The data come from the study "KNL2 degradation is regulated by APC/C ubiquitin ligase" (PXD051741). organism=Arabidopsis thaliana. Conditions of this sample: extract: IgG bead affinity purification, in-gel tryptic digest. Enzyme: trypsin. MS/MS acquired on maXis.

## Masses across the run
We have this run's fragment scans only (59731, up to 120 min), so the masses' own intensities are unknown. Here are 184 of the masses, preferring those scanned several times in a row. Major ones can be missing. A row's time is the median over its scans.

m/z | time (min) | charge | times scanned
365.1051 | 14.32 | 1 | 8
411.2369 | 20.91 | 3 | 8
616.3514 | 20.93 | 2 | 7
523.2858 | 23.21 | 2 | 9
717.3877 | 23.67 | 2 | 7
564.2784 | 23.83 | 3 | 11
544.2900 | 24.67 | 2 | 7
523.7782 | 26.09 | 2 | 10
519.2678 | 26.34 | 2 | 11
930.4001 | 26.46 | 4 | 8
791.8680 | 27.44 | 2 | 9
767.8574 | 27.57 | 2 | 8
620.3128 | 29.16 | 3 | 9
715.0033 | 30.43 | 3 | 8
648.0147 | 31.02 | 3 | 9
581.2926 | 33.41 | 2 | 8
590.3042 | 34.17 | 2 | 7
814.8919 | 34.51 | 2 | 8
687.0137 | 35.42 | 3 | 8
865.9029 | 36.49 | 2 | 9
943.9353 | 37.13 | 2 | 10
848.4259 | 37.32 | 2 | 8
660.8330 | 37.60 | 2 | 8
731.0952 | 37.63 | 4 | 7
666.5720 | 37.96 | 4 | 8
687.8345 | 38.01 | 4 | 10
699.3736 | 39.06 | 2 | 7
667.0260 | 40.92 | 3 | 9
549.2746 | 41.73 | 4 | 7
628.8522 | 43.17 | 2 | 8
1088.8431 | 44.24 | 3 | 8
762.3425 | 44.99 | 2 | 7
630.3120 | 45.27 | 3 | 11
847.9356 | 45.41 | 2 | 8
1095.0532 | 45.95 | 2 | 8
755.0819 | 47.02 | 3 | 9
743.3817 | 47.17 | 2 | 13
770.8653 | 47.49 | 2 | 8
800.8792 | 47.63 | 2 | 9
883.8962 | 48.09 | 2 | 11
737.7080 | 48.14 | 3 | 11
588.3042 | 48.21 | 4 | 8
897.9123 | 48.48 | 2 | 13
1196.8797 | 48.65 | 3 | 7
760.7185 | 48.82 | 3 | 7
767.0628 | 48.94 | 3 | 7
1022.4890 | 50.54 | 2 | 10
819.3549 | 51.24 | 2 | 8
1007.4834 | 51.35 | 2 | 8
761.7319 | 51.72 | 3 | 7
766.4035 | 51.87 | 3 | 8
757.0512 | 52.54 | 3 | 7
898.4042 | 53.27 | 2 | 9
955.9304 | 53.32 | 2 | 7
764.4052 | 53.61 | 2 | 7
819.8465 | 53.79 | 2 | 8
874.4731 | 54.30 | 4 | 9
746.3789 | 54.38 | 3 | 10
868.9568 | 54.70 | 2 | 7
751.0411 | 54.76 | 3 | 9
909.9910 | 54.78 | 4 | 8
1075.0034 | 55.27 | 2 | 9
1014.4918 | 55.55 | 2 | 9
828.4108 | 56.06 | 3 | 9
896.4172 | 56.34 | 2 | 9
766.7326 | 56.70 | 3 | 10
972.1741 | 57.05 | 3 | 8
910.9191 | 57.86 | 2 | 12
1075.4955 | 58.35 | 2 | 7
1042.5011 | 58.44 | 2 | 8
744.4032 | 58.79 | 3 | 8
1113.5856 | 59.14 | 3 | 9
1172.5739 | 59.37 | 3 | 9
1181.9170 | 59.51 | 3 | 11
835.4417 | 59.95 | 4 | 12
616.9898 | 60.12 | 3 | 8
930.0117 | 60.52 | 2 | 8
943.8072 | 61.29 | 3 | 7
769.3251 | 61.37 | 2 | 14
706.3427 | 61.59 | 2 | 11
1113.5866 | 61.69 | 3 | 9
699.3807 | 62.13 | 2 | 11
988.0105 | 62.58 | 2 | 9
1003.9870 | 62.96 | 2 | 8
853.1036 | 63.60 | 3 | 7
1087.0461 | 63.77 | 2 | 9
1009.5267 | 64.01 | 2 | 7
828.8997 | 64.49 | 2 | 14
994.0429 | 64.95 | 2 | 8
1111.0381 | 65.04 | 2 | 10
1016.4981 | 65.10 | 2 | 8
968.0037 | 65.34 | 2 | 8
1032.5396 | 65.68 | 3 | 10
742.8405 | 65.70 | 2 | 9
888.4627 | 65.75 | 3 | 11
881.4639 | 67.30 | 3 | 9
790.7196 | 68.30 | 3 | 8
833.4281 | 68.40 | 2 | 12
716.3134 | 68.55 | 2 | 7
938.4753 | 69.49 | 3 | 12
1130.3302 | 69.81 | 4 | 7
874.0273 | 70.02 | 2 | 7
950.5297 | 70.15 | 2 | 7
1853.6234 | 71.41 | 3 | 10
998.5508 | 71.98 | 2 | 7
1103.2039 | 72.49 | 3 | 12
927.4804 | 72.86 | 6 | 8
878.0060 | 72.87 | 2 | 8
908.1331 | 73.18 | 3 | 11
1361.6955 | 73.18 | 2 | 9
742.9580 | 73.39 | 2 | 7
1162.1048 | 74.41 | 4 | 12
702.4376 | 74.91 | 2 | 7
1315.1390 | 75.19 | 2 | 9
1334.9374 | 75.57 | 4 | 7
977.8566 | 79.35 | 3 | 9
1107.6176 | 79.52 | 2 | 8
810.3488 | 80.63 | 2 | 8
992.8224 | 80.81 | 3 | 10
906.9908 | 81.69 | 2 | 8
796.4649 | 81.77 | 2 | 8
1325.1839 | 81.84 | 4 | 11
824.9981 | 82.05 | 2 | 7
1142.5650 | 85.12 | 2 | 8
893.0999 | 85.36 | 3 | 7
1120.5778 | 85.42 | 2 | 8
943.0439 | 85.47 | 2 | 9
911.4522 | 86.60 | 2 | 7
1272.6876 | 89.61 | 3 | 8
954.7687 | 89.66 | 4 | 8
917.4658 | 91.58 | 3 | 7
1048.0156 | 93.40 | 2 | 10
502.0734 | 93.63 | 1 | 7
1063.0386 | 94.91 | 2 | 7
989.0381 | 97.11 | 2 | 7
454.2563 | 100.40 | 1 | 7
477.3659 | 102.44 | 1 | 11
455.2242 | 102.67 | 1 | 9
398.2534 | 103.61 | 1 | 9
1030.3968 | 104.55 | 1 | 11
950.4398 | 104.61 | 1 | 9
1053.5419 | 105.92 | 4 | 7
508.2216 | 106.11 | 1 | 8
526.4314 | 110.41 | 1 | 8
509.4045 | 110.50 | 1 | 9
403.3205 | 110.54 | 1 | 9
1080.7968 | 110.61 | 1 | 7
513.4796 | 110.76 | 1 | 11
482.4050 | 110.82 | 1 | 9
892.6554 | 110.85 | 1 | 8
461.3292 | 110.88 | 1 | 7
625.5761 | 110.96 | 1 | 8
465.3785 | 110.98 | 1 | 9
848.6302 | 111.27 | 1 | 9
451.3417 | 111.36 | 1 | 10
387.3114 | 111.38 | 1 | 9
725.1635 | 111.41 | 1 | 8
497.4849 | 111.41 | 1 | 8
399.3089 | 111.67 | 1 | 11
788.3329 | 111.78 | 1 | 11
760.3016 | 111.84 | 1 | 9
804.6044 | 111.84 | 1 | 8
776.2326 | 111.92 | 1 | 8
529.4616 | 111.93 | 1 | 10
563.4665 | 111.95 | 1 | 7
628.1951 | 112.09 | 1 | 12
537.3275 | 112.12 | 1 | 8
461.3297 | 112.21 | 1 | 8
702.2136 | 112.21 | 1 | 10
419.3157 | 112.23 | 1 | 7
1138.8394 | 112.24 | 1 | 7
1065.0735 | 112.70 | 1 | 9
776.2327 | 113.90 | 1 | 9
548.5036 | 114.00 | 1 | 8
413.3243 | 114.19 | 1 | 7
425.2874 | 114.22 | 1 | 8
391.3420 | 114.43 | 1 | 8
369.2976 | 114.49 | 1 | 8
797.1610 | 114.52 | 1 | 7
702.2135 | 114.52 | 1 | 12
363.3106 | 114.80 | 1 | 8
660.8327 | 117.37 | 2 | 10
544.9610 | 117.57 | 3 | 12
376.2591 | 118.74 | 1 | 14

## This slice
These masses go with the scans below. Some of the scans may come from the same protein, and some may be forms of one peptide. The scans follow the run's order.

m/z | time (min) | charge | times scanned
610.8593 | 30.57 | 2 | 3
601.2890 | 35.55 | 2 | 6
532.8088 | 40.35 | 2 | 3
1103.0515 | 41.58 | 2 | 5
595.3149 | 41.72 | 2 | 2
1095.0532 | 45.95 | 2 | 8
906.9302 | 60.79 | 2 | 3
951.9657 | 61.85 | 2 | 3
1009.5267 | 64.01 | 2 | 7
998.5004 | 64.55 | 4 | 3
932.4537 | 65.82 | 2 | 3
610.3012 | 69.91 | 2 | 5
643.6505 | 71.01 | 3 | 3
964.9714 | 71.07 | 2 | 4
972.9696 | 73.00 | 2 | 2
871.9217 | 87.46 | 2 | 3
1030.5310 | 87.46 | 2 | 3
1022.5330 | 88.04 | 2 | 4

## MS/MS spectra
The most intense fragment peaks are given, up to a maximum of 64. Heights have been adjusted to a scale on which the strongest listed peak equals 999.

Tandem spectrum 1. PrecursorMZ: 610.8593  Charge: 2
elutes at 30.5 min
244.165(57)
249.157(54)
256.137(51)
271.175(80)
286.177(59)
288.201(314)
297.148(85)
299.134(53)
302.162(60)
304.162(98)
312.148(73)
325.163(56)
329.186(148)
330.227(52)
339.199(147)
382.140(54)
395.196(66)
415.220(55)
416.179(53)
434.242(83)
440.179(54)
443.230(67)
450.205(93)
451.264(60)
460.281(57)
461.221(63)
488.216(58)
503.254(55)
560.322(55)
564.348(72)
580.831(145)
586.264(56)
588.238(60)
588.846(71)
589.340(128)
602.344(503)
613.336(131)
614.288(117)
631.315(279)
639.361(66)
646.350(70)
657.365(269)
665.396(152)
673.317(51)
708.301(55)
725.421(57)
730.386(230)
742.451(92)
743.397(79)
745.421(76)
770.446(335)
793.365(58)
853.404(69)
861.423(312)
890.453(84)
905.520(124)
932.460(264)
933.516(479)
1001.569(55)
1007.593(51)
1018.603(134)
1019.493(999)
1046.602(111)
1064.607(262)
Assigned peaks: y2 at 288.201, y3 at 451.264, y4 at 564.348, y5 at 665.396, y8 at 1007.593, y9 at 1064.607, b4 at 443.230, b6 at 657.365, b6++ at 329.186, b7 at 770.446, b8 at 933.516, b9 at 1046.602, y2-NH3 at 271.175, y3-NH3 at 434.242, b6-H2O at 639.361, a7 at 742.451, a8 at 905.520, a9 at 1018.603, p-NH3++ at 602.344
Hits:
* RGTQITLYLR (0.99)
Probable co-eluting peptide: VVSAMVNNDLR, charge 2, m/z 609.32; its peaks: b3 at 286.177, y5 at 631.315, y6 at 730.386, y7 at 861.423, y8 at 932.460, y9 at 1019.493

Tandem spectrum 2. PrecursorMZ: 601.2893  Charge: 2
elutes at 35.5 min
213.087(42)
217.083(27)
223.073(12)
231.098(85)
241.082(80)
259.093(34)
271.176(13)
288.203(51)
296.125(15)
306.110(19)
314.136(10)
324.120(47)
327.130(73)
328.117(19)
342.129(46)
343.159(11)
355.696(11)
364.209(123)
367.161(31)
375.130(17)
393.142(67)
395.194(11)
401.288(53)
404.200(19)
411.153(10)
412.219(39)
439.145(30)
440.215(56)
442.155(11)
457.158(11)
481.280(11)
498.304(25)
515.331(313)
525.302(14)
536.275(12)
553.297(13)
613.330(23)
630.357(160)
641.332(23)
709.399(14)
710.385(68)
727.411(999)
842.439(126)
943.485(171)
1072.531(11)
Assigned peaks: y2 at 288.203, y3 at 401.288, y4 at 515.331, y5 at 630.357, y6 at 727.411, y6++ at 364.209, y7 at 842.439, y8 at 943.485, y9 at 1072.531, b2 at 259.093, y2-NH3 at 271.176, y4-NH3 at 498.304, y5-NH3 at 613.330, y6-H2O at 709.399, y6-NH3 at 710.385, y6-NH3++ at 355.696, b2-H2O at 241.082, b3-H2O at 342.129, b4-H2O at 457.158, a2 at 231.098, internal DP at 213.087, internal TD at 217.083, internal TDP-H2O at 296.125, internal TDP at 314.136, internal PDN at 327.130, internal DPD at 328.117, internal DNI at 343.159, internal PDNI at 440.215, internal DPDN at 442.155, internal PDNIL at 553.297
Hits:
* EETDPDNILR (0.99)

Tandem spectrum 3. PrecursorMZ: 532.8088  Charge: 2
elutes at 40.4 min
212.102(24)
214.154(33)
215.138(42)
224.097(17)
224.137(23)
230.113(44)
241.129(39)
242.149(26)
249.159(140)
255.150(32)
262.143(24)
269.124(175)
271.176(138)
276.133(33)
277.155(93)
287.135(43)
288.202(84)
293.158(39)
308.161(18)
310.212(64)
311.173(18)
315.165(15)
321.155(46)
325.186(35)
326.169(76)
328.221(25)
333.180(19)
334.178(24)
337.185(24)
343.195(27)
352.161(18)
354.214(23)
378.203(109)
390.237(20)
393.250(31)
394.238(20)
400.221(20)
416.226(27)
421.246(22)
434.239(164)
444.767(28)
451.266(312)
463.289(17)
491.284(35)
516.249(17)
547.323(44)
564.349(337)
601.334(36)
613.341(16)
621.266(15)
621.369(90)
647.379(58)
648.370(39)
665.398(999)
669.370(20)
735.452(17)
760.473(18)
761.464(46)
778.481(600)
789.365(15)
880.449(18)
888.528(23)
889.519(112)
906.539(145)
Relative to scan 1, the neutral mass is about 156.10 Da lighter. Shared peaks include scan 1's y2, y3, y4 and y5. Moved by the same mass: that scan's b4 to 287.135 (b3 here).
Assigned peaks: y2 at 288.202, y3 at 451.266, y4 at 564.349, y5 at 665.398, y6 at 778.481, y7 at 906.539, b3 at 287.135, b4 at 400.221, y2-NH3 at 271.176, y3-NH3 at 434.239, y4-NH3 at 547.323, y5-NH3 at 648.370, y6-H2O at 760.473, y7-H2O at 888.528, y7-NH3 at 889.519, y7-H2O++ at 444.767, b3-H2O at 269.124, internal TQ-H2O at 212.102, internal QI-CO at 214.154, internal IT at 215.138, internal TQ at 230.113, internal QI at 242.149, internal LY-CO at 249.159, internal LY at 277.155, internal ITL-H2O at 310.212, internal TQI-H2O at 325.186, internal ITL at 328.221, internal TQI at 343.195, internal TLY at 378.203, internal LYL at 390.237, internal ITLY at 491.284
Hits:
* GTQITLYLR (0.99)

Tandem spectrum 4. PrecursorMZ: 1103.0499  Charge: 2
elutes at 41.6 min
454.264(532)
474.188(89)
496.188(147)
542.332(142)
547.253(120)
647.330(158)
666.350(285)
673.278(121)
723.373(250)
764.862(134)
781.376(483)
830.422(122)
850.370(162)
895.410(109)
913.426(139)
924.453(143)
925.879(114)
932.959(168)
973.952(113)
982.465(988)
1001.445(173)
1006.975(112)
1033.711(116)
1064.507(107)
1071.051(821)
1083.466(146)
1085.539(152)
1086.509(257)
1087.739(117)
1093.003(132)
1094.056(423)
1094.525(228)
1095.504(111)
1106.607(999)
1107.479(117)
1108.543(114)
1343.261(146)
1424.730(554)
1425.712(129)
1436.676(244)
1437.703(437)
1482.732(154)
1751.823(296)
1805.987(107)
Assigned peaks: y7 at 723.373, y14 at 1424.730, y17 at 1751.823, y19++ at 982.465, b4 at 454.264, b6 at 666.350, b7 at 781.376, b14 at 1482.732, y19-NH3++ at 973.952, p-CH4SO++ at 1071.051, p-H2O++ at 1094.056, p-NH3++ at 1094.525
Hits:
* IKPDPDN(deam)GTITITDTGIGM(ox)TK (0.70)

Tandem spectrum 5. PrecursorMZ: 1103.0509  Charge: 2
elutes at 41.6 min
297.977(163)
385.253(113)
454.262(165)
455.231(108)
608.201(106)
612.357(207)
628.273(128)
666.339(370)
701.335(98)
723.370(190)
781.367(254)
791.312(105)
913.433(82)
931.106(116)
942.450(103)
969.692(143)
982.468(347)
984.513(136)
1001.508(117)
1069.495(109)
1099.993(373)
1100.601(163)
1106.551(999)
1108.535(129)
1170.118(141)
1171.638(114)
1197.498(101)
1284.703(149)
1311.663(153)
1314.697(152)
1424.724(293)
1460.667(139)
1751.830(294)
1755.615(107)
Assigned peaks: y7 at 723.370, y14 at 1424.724, y17 at 1751.830, y19++ at 982.468, b4 at 454.262, b6 at 666.339, b7 at 781.367
Hits:
* IKPDPDN(deam)GTITITDTGIGM(ox)TK (0.85)

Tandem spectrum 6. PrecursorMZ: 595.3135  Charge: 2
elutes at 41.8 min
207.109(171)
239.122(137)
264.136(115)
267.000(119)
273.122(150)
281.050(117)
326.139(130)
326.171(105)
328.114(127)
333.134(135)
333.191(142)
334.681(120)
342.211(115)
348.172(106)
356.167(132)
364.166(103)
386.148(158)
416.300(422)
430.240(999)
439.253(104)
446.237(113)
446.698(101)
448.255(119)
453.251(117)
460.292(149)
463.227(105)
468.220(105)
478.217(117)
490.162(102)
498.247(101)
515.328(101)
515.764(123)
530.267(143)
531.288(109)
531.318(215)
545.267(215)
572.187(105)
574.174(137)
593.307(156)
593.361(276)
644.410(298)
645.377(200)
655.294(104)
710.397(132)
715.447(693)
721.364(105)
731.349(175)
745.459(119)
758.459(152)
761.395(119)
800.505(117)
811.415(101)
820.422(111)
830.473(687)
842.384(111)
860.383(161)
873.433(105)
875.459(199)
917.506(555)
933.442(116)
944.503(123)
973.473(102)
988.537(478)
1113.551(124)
Assigned peaks: y3 at 416.300, y4 at 531.318, y5 at 644.410, y6 at 715.447, y7 at 830.473, y8 at 917.506, y9 at 988.537, b3 at 273.122
Hits:
* SNASDALDKLR (0.50)
* SNASDALDKIR (0.50)

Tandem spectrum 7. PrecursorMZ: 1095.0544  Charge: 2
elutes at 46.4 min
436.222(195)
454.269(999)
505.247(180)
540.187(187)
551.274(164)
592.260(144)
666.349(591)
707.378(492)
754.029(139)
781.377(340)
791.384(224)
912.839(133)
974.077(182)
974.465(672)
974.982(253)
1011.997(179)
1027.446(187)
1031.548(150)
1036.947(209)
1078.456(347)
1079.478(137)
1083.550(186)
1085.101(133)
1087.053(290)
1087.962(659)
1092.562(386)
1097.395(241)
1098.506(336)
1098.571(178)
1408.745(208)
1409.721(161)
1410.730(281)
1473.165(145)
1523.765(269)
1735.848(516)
Relative to scan 5, this peptide measures about 15.99 Da lighter. The peaks in common include scan 5's b4, b6 and b7. Shifted by that mass, divided by the ion's charge: that scan's y7 to 707.378, y14 to 1408.745, y17 to 1735.848, y19++ to 974.465.
Assigned peaks: y4 at 436.222, y7 at 707.378, y14 at 1408.745, y15 at 1523.765, y17 at 1735.848, y19++ at 974.465, b4 at 454.269, b6 at 666.349, b7 at 781.377
Hits:
* IKPDPDN(deam)GTITITDTGIGMTK (0.90)

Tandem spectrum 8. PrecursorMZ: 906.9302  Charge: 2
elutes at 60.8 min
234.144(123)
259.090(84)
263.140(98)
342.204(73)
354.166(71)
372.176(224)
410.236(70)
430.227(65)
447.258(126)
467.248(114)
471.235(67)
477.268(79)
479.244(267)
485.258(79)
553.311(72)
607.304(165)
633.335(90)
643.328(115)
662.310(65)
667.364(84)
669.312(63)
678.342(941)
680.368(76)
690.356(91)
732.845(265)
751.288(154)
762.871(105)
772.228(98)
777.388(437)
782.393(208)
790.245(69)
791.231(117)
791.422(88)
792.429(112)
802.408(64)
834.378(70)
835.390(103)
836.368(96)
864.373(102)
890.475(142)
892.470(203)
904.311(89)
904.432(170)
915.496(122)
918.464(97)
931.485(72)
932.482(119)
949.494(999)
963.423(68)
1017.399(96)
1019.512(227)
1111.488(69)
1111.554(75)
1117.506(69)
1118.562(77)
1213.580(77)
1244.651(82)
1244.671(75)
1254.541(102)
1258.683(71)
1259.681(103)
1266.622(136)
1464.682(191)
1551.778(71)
Assigned peaks: y2 at 234.144, y5 at 479.244, y6 at 607.304, y7 at 678.342, y8 at 791.422, y9 at 892.470, y10 at 949.494, y12 at 1213.580, b2 at 259.090, b3 at 372.176, b4 at 485.258, b6 at 751.288, b7 at 864.373, y10-H2O at 931.485, y10-NH3 at 932.482, b3-H2O at 354.166, b4-H2O at 467.248, b10-H2O at 1117.506, a7 at 836.368, internal LID at 342.204
Hits:
* EELIDC(triox)LGTIAQSGTSK (0.90)

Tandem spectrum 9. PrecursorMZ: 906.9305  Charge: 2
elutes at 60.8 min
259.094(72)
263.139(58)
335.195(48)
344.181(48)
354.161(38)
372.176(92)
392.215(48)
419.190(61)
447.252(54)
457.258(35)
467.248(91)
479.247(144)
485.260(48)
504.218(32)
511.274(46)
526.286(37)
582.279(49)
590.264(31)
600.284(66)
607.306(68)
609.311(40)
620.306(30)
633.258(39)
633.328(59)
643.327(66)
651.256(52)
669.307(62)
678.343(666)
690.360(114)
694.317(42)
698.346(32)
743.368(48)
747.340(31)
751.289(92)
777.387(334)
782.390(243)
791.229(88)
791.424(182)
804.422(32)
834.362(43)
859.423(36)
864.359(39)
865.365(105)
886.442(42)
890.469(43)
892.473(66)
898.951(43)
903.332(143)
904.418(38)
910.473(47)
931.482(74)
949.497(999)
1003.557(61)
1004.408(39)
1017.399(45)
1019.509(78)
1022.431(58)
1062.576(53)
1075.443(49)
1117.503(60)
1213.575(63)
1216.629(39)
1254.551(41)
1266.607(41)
The same precursor as scan 8 and at about the same time. Shared peaks include scan 8's b7, y5, y6, y7, y8, y9, y10 and y12.
Assigned peaks: y3 at 335.195, y4 at 392.215, y5 at 479.247, y6 at 607.306, y7 at 678.343, y8 at 791.424, y9 at 892.473, y10 at 949.497, y11 at 1062.576, y12 at 1213.575, b2 at 259.094, b3 at 372.176, b4 at 485.260, b5 at 600.284, b6 at 751.289, b7 at 864.359, b9 at 1022.431, y10-H2O at 931.482, b3-H2O at 354.161, b4-H2O at 467.248, b5-H2O at 582.279, b9-H2O at 1004.408, b10-H2O at 1117.503, a3 at 344.181
Hits:
* EELIDC(triox)LGTIAQSGTSK (0.90)

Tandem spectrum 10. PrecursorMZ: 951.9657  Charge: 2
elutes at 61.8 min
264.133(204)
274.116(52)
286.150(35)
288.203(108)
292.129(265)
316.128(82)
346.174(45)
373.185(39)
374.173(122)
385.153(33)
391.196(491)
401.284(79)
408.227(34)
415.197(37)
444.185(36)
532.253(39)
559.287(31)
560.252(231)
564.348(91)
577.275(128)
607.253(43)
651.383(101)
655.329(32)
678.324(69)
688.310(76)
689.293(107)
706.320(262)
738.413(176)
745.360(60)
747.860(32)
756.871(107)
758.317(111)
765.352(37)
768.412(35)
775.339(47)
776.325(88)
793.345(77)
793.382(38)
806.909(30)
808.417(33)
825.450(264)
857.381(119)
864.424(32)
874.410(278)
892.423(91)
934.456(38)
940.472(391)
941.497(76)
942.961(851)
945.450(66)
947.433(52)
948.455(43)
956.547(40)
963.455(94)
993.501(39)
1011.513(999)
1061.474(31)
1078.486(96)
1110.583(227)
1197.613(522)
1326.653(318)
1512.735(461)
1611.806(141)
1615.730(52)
Assigned peaks: y2 at 288.203, y3 at 401.284, y4 at 564.348, y5 at 651.383, y6 at 738.413, y7 at 825.450, y8 at 940.472, y9 at 1011.513, y10 at 1110.583, y11 at 1197.613, y12 at 1326.653, y13 at 1512.735, y13++ at 756.871, y14 at 1611.806, b2 at 292.129, b3 at 391.196, b4 at 577.275, b5 at 706.320, b6 at 793.345, b7 at 892.423, b8 at 963.455, b9 at 1078.486, b14 at 1615.730, y7-NH3 at 808.417, y9-H2O at 993.501, y13-H2O++ at 747.860, b2-H2O at 274.116, b3-H2O at 373.185, b3-NH3 at 374.173, b4-NH3 at 560.252, b5-H2O at 688.310, b5-NH3 at 689.293, b6-H2O at 775.339, b6-NH3 at 776.325, b7-H2O at 874.410, b8-H2O at 945.450, a2 at 264.133, a5 at 678.324, a6 at 765.352, a7 at 864.424, p-H2O++ at 942.961, internal WE at 316.128, internal VWE at 415.197
Hits:
* QYVWESVADSSSYLIR (0.99)

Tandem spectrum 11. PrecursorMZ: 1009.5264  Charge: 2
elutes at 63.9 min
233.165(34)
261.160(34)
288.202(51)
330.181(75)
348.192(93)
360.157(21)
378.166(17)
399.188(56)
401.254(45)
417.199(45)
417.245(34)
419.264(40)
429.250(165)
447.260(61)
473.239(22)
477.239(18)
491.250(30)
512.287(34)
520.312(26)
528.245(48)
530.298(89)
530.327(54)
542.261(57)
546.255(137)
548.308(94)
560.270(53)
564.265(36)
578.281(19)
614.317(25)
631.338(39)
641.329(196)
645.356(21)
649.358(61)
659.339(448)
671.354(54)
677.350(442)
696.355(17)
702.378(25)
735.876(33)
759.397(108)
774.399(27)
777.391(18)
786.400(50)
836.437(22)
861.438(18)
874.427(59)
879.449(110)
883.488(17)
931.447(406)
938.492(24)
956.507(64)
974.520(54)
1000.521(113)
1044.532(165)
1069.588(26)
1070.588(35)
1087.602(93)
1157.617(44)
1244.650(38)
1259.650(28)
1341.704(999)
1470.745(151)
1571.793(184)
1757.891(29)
Assigned peaks: y2 at 288.202, y3 at 417.245, y4 at 530.327, y5 at 645.356, y6 at 702.378, y7 at 759.397, y8 at 874.427, y9 at 931.447, y10 at 1044.532, y11 at 1157.617, y12 at 1244.650, y13 at 1341.704, y13++ at 671.354, y14 at 1470.745, y14++ at 735.876, y15 at 1571.793, y15++ at 786.400, y17 at 1757.891, y17++ at 879.449, b2 at 261.160, b3 at 348.192, b4 at 447.260, b5 at 548.308, b6 at 677.350, b7 at 774.399, b8 at 861.438, b9 at 974.520, b10 at 1087.602, b12 at 1259.650, y12-NH3++ at 614.317, y15-H2O++ at 777.391, b3-H2O at 330.181, b4-H2O at 429.250, b5-H2O at 530.298, b6-H2O at 659.339, b9-H2O at 956.507, b10-H2O at 1069.588, a2 at 233.165, a4 at 419.264, a5 at 520.312, a6 at 649.358, p-H2O++ at 1000.521, internal SVTE at 417.199, b10-H2O iso1 at 1070.588
Hits:
* FLSVTEPSLLGDGGDLEIR (0.99)

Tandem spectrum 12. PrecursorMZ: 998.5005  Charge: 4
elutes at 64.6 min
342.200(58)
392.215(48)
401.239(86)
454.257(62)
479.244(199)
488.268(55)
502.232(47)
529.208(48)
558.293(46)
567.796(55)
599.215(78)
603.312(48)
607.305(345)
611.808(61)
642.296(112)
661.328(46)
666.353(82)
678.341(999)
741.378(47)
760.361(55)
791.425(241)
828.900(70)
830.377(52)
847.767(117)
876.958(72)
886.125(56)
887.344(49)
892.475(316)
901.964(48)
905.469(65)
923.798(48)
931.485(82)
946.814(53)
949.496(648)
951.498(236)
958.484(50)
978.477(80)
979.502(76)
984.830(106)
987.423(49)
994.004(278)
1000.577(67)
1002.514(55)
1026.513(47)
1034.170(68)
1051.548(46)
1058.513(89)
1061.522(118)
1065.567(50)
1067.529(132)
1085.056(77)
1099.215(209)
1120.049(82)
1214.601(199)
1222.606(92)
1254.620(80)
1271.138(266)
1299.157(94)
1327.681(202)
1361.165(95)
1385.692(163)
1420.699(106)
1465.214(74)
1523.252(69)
Against scan 9, this peptide measures about 2178.13 Da heavier. Shared peaks include that scan's y4, y5, y6, y7, y8, y9 and y10.
Assigned peaks: y4 at 392.215, y5 at 479.244, y6 at 607.305, y7 at 678.341, y8 at 791.425, y9 at 892.475, y10 at 949.496, y12 at 1222.606, y12++ at 611.808, y21++ at 1120.049, b6 at 666.353, b10 at 1051.548, b14++ at 741.378, b17++ at 876.958, b18++ at 905.469, b23++ at 1214.601, b24++ at 1271.138, b24+++ at 847.767, b25++ at 1327.681, b26+++ at 923.798, b27++ at 1465.214, b30+++ at 1067.529, y10-H2O at 931.485, b11-H2O++ at 567.796, p-H2O++++ at 994.004, internal LID at 342.200, internal LIDC(cam) at 502.232
Hits:
* IKPDPDNGTITITDTGIGMTKEELIDC(cam)LGTIAQSGTSK (0.90)

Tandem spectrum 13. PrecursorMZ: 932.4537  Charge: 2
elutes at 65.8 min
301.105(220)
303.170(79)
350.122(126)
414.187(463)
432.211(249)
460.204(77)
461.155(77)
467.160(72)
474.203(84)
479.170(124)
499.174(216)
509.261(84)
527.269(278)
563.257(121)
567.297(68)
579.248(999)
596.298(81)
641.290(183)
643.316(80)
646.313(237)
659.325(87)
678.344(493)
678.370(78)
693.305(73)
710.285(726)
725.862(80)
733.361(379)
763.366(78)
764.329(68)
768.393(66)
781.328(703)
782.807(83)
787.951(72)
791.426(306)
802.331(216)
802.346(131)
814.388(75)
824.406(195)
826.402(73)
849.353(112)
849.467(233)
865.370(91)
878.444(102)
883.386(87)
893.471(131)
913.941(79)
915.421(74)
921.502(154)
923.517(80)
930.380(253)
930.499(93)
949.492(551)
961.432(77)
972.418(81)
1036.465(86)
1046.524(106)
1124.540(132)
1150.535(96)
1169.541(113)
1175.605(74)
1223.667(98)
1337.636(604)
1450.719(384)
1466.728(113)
Compared with scan 9, this peptide measures about 51.05 Da heavier. The peaks in common include that scan's y7, y8 and y10. Shifted by that mass: scan 9's b6 to 802.331, b7 to 915.421.
Assigned peaks: y7 at 678.344, y8 at 791.426, y10 at 949.492, y13 at 1337.636, y14 at 1450.719, y14++ at 725.862, b2 at 301.105, b3 at 414.187, b4 at 527.269, b6 at 802.331, b7 at 915.421, b8 at 972.418, b4-H2O at 509.261
Hits:
* (ac)-EELIDC(cam)LGTIAQSGTSK (0.90)

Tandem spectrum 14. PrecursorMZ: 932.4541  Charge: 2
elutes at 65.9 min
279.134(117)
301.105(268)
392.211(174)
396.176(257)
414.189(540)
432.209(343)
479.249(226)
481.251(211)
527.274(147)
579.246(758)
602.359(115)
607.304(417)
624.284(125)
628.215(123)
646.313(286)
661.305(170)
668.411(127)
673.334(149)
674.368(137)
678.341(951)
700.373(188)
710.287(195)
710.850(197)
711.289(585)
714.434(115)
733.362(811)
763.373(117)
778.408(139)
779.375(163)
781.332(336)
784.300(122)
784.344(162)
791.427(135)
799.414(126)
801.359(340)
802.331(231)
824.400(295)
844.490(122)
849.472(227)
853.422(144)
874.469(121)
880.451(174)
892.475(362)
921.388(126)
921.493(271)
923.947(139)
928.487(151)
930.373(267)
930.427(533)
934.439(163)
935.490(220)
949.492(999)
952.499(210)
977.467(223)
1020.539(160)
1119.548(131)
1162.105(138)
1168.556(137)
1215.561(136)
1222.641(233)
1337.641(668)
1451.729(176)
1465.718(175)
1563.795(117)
Same precursor as scan 13 and at about the same time. Recurring here: that scan's b2, b3, b4, b6, y7, y8, y10 and y13.
Assigned peaks: y4 at 392.211, y5 at 479.249, y6 at 607.304, y7 at 678.341, y8 at 791.427, y9 at 892.475, y10 at 949.492, y13 at 1337.641, y15 at 1563.795, b2 at 301.105, b3 at 414.189, b4 at 527.274, b6 at 802.331, y7-NH3 at 661.305, y9-H2O at 874.469, b3-H2O at 396.176, b5-H2O at 624.284, b10-H2O at 1168.556, p-NH3++ at 923.947
Hits:
* (ac)-EELIDC(cam)LGTIAQSGTSK (0.90)

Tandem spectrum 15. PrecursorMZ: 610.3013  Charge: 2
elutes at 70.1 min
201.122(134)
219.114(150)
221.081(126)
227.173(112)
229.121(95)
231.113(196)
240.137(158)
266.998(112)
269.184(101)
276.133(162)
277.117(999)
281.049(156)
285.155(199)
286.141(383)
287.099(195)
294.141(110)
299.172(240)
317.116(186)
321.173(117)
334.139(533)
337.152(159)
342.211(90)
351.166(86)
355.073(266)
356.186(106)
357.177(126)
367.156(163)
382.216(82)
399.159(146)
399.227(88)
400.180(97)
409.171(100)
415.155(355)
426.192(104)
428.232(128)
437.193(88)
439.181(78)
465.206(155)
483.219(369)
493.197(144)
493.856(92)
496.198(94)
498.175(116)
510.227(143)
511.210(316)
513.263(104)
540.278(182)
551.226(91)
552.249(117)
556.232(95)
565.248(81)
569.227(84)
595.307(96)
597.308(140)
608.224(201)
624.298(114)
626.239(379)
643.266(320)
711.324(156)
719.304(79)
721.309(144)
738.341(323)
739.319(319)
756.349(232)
Assigned peaks: y2 at 294.141, y3 at 351.166, b2 at 229.121, b3 at 286.141, b4 at 357.177, b7 at 643.266, b8 at 756.349, y2-H2O at 276.133, y2-NH3 at 277.117, y3-NH3 at 334.139, b6-NH3 at 569.227, b7-NH3 at 626.239, b8-H2O at 738.341, b8-NH3 at 739.319, a2 at 201.122, internal NGL at 285.155, internal DNG at 287.099, internal IGQ at 299.172, internal DNGL at 400.180
Hits:
* DLGADNGLIGQF (0.99)

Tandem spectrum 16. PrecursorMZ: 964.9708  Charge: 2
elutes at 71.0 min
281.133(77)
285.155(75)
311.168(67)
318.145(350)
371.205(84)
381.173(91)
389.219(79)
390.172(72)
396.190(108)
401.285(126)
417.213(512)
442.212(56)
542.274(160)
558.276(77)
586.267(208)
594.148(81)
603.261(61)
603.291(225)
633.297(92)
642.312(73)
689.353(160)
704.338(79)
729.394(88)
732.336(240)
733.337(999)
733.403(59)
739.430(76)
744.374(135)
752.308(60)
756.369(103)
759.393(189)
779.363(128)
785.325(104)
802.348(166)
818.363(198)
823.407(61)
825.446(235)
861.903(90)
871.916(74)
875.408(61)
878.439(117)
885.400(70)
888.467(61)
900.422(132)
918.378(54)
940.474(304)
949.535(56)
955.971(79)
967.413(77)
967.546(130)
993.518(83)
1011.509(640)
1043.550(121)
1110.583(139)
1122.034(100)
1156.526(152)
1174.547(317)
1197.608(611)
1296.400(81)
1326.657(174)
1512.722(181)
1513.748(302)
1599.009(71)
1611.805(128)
Against scan 10, the neutral mass is about 26.01 Da heavier. The peaks in common include that scan's y7, y8, y9, y10, y11, y12, y13 and y14. Moved by the same mass: that scan's b2 to 318.145, b3 to 417.213, b4 to 603.291, b5 to 732.336.
Assigned peaks: y3 at 401.285, y7 at 825.446, y8 at 940.474, y9 at 1011.509, y10 at 1110.583, y11 at 1197.608, y12 at 1326.657, y13 at 1512.722, y14 at 1611.805, b2 at 318.145, b3 at 417.213, b4 at 603.291, b5 at 732.336, b4-NH3 at 586.267, b6-NH3 at 802.348, b7-H2O at 900.422, a3 at 389.219, a5 at 704.338, p-H2O++ at 955.971
Hits:
* (+26)-QYVWESVADSSSYLIR (0.90)

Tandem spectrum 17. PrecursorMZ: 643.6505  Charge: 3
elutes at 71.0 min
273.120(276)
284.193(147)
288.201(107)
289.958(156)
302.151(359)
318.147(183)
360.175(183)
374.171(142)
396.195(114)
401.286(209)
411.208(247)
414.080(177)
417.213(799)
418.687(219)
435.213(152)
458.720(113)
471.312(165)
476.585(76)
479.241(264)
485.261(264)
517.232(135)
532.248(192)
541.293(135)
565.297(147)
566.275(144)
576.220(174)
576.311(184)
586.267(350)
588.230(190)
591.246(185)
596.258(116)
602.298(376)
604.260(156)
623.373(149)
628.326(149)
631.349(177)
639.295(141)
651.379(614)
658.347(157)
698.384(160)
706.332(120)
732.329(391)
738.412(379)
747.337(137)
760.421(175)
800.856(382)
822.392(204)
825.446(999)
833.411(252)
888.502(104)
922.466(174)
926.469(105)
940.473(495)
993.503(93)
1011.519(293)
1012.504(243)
Same neutral mass as scan 16, in a different charge state and at about the same time. Shared peaks include scan 16's b2, b3, b5, y3, y7, y8 and y9.
Assigned peaks: y2 at 288.201, y3 at 401.286, y5 at 651.379, y6 at 738.412, y7 at 825.446, y8 at 940.473, y9 at 1011.519, b2 at 318.147, b3 at 417.213, b5 at 732.329, y8-H2O at 922.466, y9-H2O at 993.503, b4-NH3 at 586.267
Hits:
* (+26)-QYVWESVADSSSYLIR (0.90)

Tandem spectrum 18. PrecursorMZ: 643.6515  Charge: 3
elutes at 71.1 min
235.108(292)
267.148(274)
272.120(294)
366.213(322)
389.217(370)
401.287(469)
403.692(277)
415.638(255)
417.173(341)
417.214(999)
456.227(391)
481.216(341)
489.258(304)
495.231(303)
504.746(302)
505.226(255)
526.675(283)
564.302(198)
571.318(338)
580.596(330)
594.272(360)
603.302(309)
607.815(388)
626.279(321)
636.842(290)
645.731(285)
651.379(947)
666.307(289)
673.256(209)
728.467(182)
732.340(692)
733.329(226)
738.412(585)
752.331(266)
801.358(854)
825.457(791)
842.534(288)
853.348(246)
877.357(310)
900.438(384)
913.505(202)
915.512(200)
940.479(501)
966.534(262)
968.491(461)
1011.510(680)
Same precursor as scan 17 and at about the same time. The peaks in common include that scan's b3, b5, y3, y5, y6, y7, y8 and y9.
Assigned peaks: y3 at 401.287, y5 at 651.379, y6 at 738.412, y7 at 825.457, y8 at 940.479, y9 at 1011.510, b3 at 417.214, b4 at 603.302, b5 at 732.340, b6-H2O at 801.358, b7-H2O at 900.438, a3 at 389.217
Hits:
* (+26)-QYVWESVADSSSYLIR (0.90)

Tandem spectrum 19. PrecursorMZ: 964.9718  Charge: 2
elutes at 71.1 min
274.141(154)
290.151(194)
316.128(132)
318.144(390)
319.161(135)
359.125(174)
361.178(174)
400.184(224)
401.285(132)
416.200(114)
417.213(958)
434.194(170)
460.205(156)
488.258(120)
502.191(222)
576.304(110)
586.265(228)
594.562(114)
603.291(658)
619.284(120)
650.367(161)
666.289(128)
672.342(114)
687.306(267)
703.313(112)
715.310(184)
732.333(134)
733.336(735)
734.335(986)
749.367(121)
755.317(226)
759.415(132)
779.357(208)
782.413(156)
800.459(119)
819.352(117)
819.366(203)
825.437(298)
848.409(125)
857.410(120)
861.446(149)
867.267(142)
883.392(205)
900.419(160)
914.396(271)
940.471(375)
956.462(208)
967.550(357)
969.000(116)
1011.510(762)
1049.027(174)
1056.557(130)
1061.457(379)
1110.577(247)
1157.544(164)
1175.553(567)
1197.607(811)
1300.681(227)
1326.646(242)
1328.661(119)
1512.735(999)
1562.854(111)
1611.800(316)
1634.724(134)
The same neutral mass as scan 17, in a different charge state and at about the same time. Shared peaks include scan 17's b2, b3, b5, y3, y7, y8 and y9.
Assigned peaks: y3 at 401.285, y7 at 825.437, y8 at 940.471, y9 at 1011.510, y10 at 1110.577, y11 at 1197.607, y12 at 1326.646, y13 at 1512.735, y14 at 1611.800, b2 at 318.144, b3 at 417.213, b4 at 603.291, b5 at 732.333, b6 at 819.366, b3-NH3 at 400.184, b4-NH3 at 586.265, b5-NH3 at 715.310, b7-H2O at 900.419, a2 at 290.151, p-NH3++ at 956.462, internal WE at 316.128
Hits:
* (+26)-QYVWESVADSSSYLIR (0.90)

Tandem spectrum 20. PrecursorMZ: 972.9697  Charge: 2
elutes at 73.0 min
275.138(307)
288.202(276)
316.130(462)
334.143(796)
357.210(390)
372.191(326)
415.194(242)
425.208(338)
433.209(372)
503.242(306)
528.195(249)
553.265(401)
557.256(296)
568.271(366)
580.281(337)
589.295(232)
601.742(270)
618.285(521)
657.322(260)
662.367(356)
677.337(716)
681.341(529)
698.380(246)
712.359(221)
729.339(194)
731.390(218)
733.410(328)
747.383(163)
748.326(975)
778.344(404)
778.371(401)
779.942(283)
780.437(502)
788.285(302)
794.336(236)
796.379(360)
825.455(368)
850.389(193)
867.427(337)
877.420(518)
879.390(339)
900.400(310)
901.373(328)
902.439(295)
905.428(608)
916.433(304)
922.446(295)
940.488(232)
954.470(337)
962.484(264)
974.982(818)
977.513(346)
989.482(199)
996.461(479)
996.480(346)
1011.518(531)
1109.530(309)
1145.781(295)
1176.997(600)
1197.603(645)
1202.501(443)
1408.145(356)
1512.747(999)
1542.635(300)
Assigned peaks: y2 at 288.202, y7 at 825.455, y8 at 940.488, y9 at 1011.518, y11 at 1197.603, y13 at 1512.747, b2 at 334.143, b3 at 433.209, b5 at 748.326, y8-H2O at 922.446, b2-H2O at 316.130, b3-H2O at 415.194, b7-H2O at 916.433
Hits:
* (ac)-QYVWESVADSSSYLIR (0.40)

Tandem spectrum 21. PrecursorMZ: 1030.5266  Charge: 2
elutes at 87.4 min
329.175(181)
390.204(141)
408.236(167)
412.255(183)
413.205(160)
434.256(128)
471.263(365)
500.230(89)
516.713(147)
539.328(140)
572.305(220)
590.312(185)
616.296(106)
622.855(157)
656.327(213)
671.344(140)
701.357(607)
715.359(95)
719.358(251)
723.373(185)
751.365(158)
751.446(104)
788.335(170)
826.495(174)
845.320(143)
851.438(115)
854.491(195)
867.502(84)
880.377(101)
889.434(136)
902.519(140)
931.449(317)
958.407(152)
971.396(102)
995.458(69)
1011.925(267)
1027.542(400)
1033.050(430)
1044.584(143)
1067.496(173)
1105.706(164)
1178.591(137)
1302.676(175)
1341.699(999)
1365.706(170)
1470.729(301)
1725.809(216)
Assigned peaks: y9 at 931.449, y13 at 1341.699, y13++ at 671.344, y14 at 1470.729, b3 at 390.204, b5 at 590.312, b6 at 719.358, b4-H2O at 471.263, b5-H2O at 572.305, b6-H2O at 701.357
Hits:
* (ac)-FLSVTEPSLLGDGGDLEIR (0.40)

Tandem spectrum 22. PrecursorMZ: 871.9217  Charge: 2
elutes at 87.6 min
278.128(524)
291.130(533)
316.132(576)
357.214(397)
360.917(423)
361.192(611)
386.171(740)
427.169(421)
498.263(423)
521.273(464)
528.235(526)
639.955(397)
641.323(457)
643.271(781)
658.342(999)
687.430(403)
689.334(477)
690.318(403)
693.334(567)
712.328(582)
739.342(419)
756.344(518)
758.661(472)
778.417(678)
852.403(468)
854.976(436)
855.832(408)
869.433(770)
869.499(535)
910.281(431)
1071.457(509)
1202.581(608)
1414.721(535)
Assigned peaks: y3 at 386.171, y6 at 689.334, b7 at 643.271, b8 at 756.344, b9 at 869.433, b15 at 1414.721, b9-NH3 at 852.403
Hits:
* DLGADNGLIGQFGVGFY (0.80)

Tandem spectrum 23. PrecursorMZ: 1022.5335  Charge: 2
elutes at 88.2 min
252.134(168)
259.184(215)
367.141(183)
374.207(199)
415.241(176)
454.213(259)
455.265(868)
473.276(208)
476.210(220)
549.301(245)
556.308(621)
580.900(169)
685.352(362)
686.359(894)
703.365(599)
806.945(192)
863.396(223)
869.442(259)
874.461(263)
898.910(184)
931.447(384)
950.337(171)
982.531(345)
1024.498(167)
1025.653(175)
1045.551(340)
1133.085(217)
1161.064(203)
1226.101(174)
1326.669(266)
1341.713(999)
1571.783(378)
Assigned peaks: y9 at 931.447, y15 at 1571.783, b3 at 374.207, b4 at 473.276, b6 at 703.365, b4-H2O at 455.265, b5-H2O at 556.308, b6-H2O at 685.352, b8-H2O at 869.442, b9-H2O at 982.531
Hits:
* (+26)-FLSVTEPSLLGDGGDLEIR (0.40)

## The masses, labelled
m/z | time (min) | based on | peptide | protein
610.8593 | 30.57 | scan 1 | RGTQITLYLR | HSP90-5
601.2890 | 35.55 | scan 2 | EETDPDNILR | HSP90-5
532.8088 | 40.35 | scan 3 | GTQITLYLR | HSP90-5
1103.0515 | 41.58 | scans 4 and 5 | IKPDPDN(deam)GTITITDTGIGM(ox)TK | HSP90-5
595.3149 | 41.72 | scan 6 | SNASDALDKLR (I or L uncertain) | HSP90-5 (or a close relative)
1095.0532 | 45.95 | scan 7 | IKPDPDN(deam)GTITITDTGIGMTK | HSP90-5
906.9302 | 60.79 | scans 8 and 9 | EELIDC(triox)LGTIAQSGTSK | HSP90-5
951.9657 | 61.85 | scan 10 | QYVWESVADSSSYLIR | HSP90-5
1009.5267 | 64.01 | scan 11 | FLSVTEPSLLGDGGDLEIR | HSP90-5
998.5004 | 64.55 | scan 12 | IKPDPDNGTITITDTGIGMTKEELIDC(cam)LGTIAQSGTSK | HSP90-5
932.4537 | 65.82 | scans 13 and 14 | (ac)-EELIDC(cam)LGTIAQSGTSK | HSP90-5
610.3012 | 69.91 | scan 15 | DLGADNGLIGQF | HSP90-5
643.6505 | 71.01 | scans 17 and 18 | (+26)-QYVWESVADSSSYLIR | HSP90-5
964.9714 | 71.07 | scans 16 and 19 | (+26)-QYVWESVADSSSYLIR | HSP90-5
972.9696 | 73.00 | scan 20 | (ac)-QYVWESVADSSSYLIR (only a guess) | HSP90-5, if the peptide is right
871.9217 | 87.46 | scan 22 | DLGADNGLIGQFGVGFY (uncertain) | HSP90-5, if the peptide is right
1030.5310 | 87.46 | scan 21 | (ac)-FLSVTEPSLLGDGGDLEIR (only a guess) | HSP90-5, if the peptide is right
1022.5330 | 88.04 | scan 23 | (+26)-FLSVTEPSLLGDGGDLEIR (only a guess) | HSP90-5, if the peptide is right

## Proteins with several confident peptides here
- Scans 1, 2, 3, 5, 6, 7, 8, 9, 10, 11, 12, 13, 14, 15, 16, 17, 18 and 19: 10 peptides of Heat shock protein 90-5, chloroplastic (HSP90-5, Q9SIF2). These scans cover residues 109-176, 186-197 and 223-258 of its 780 residues. 1 of the peptides could also come from a close relative. Scans 4, 20, 21, 22 and 23 may belong here too.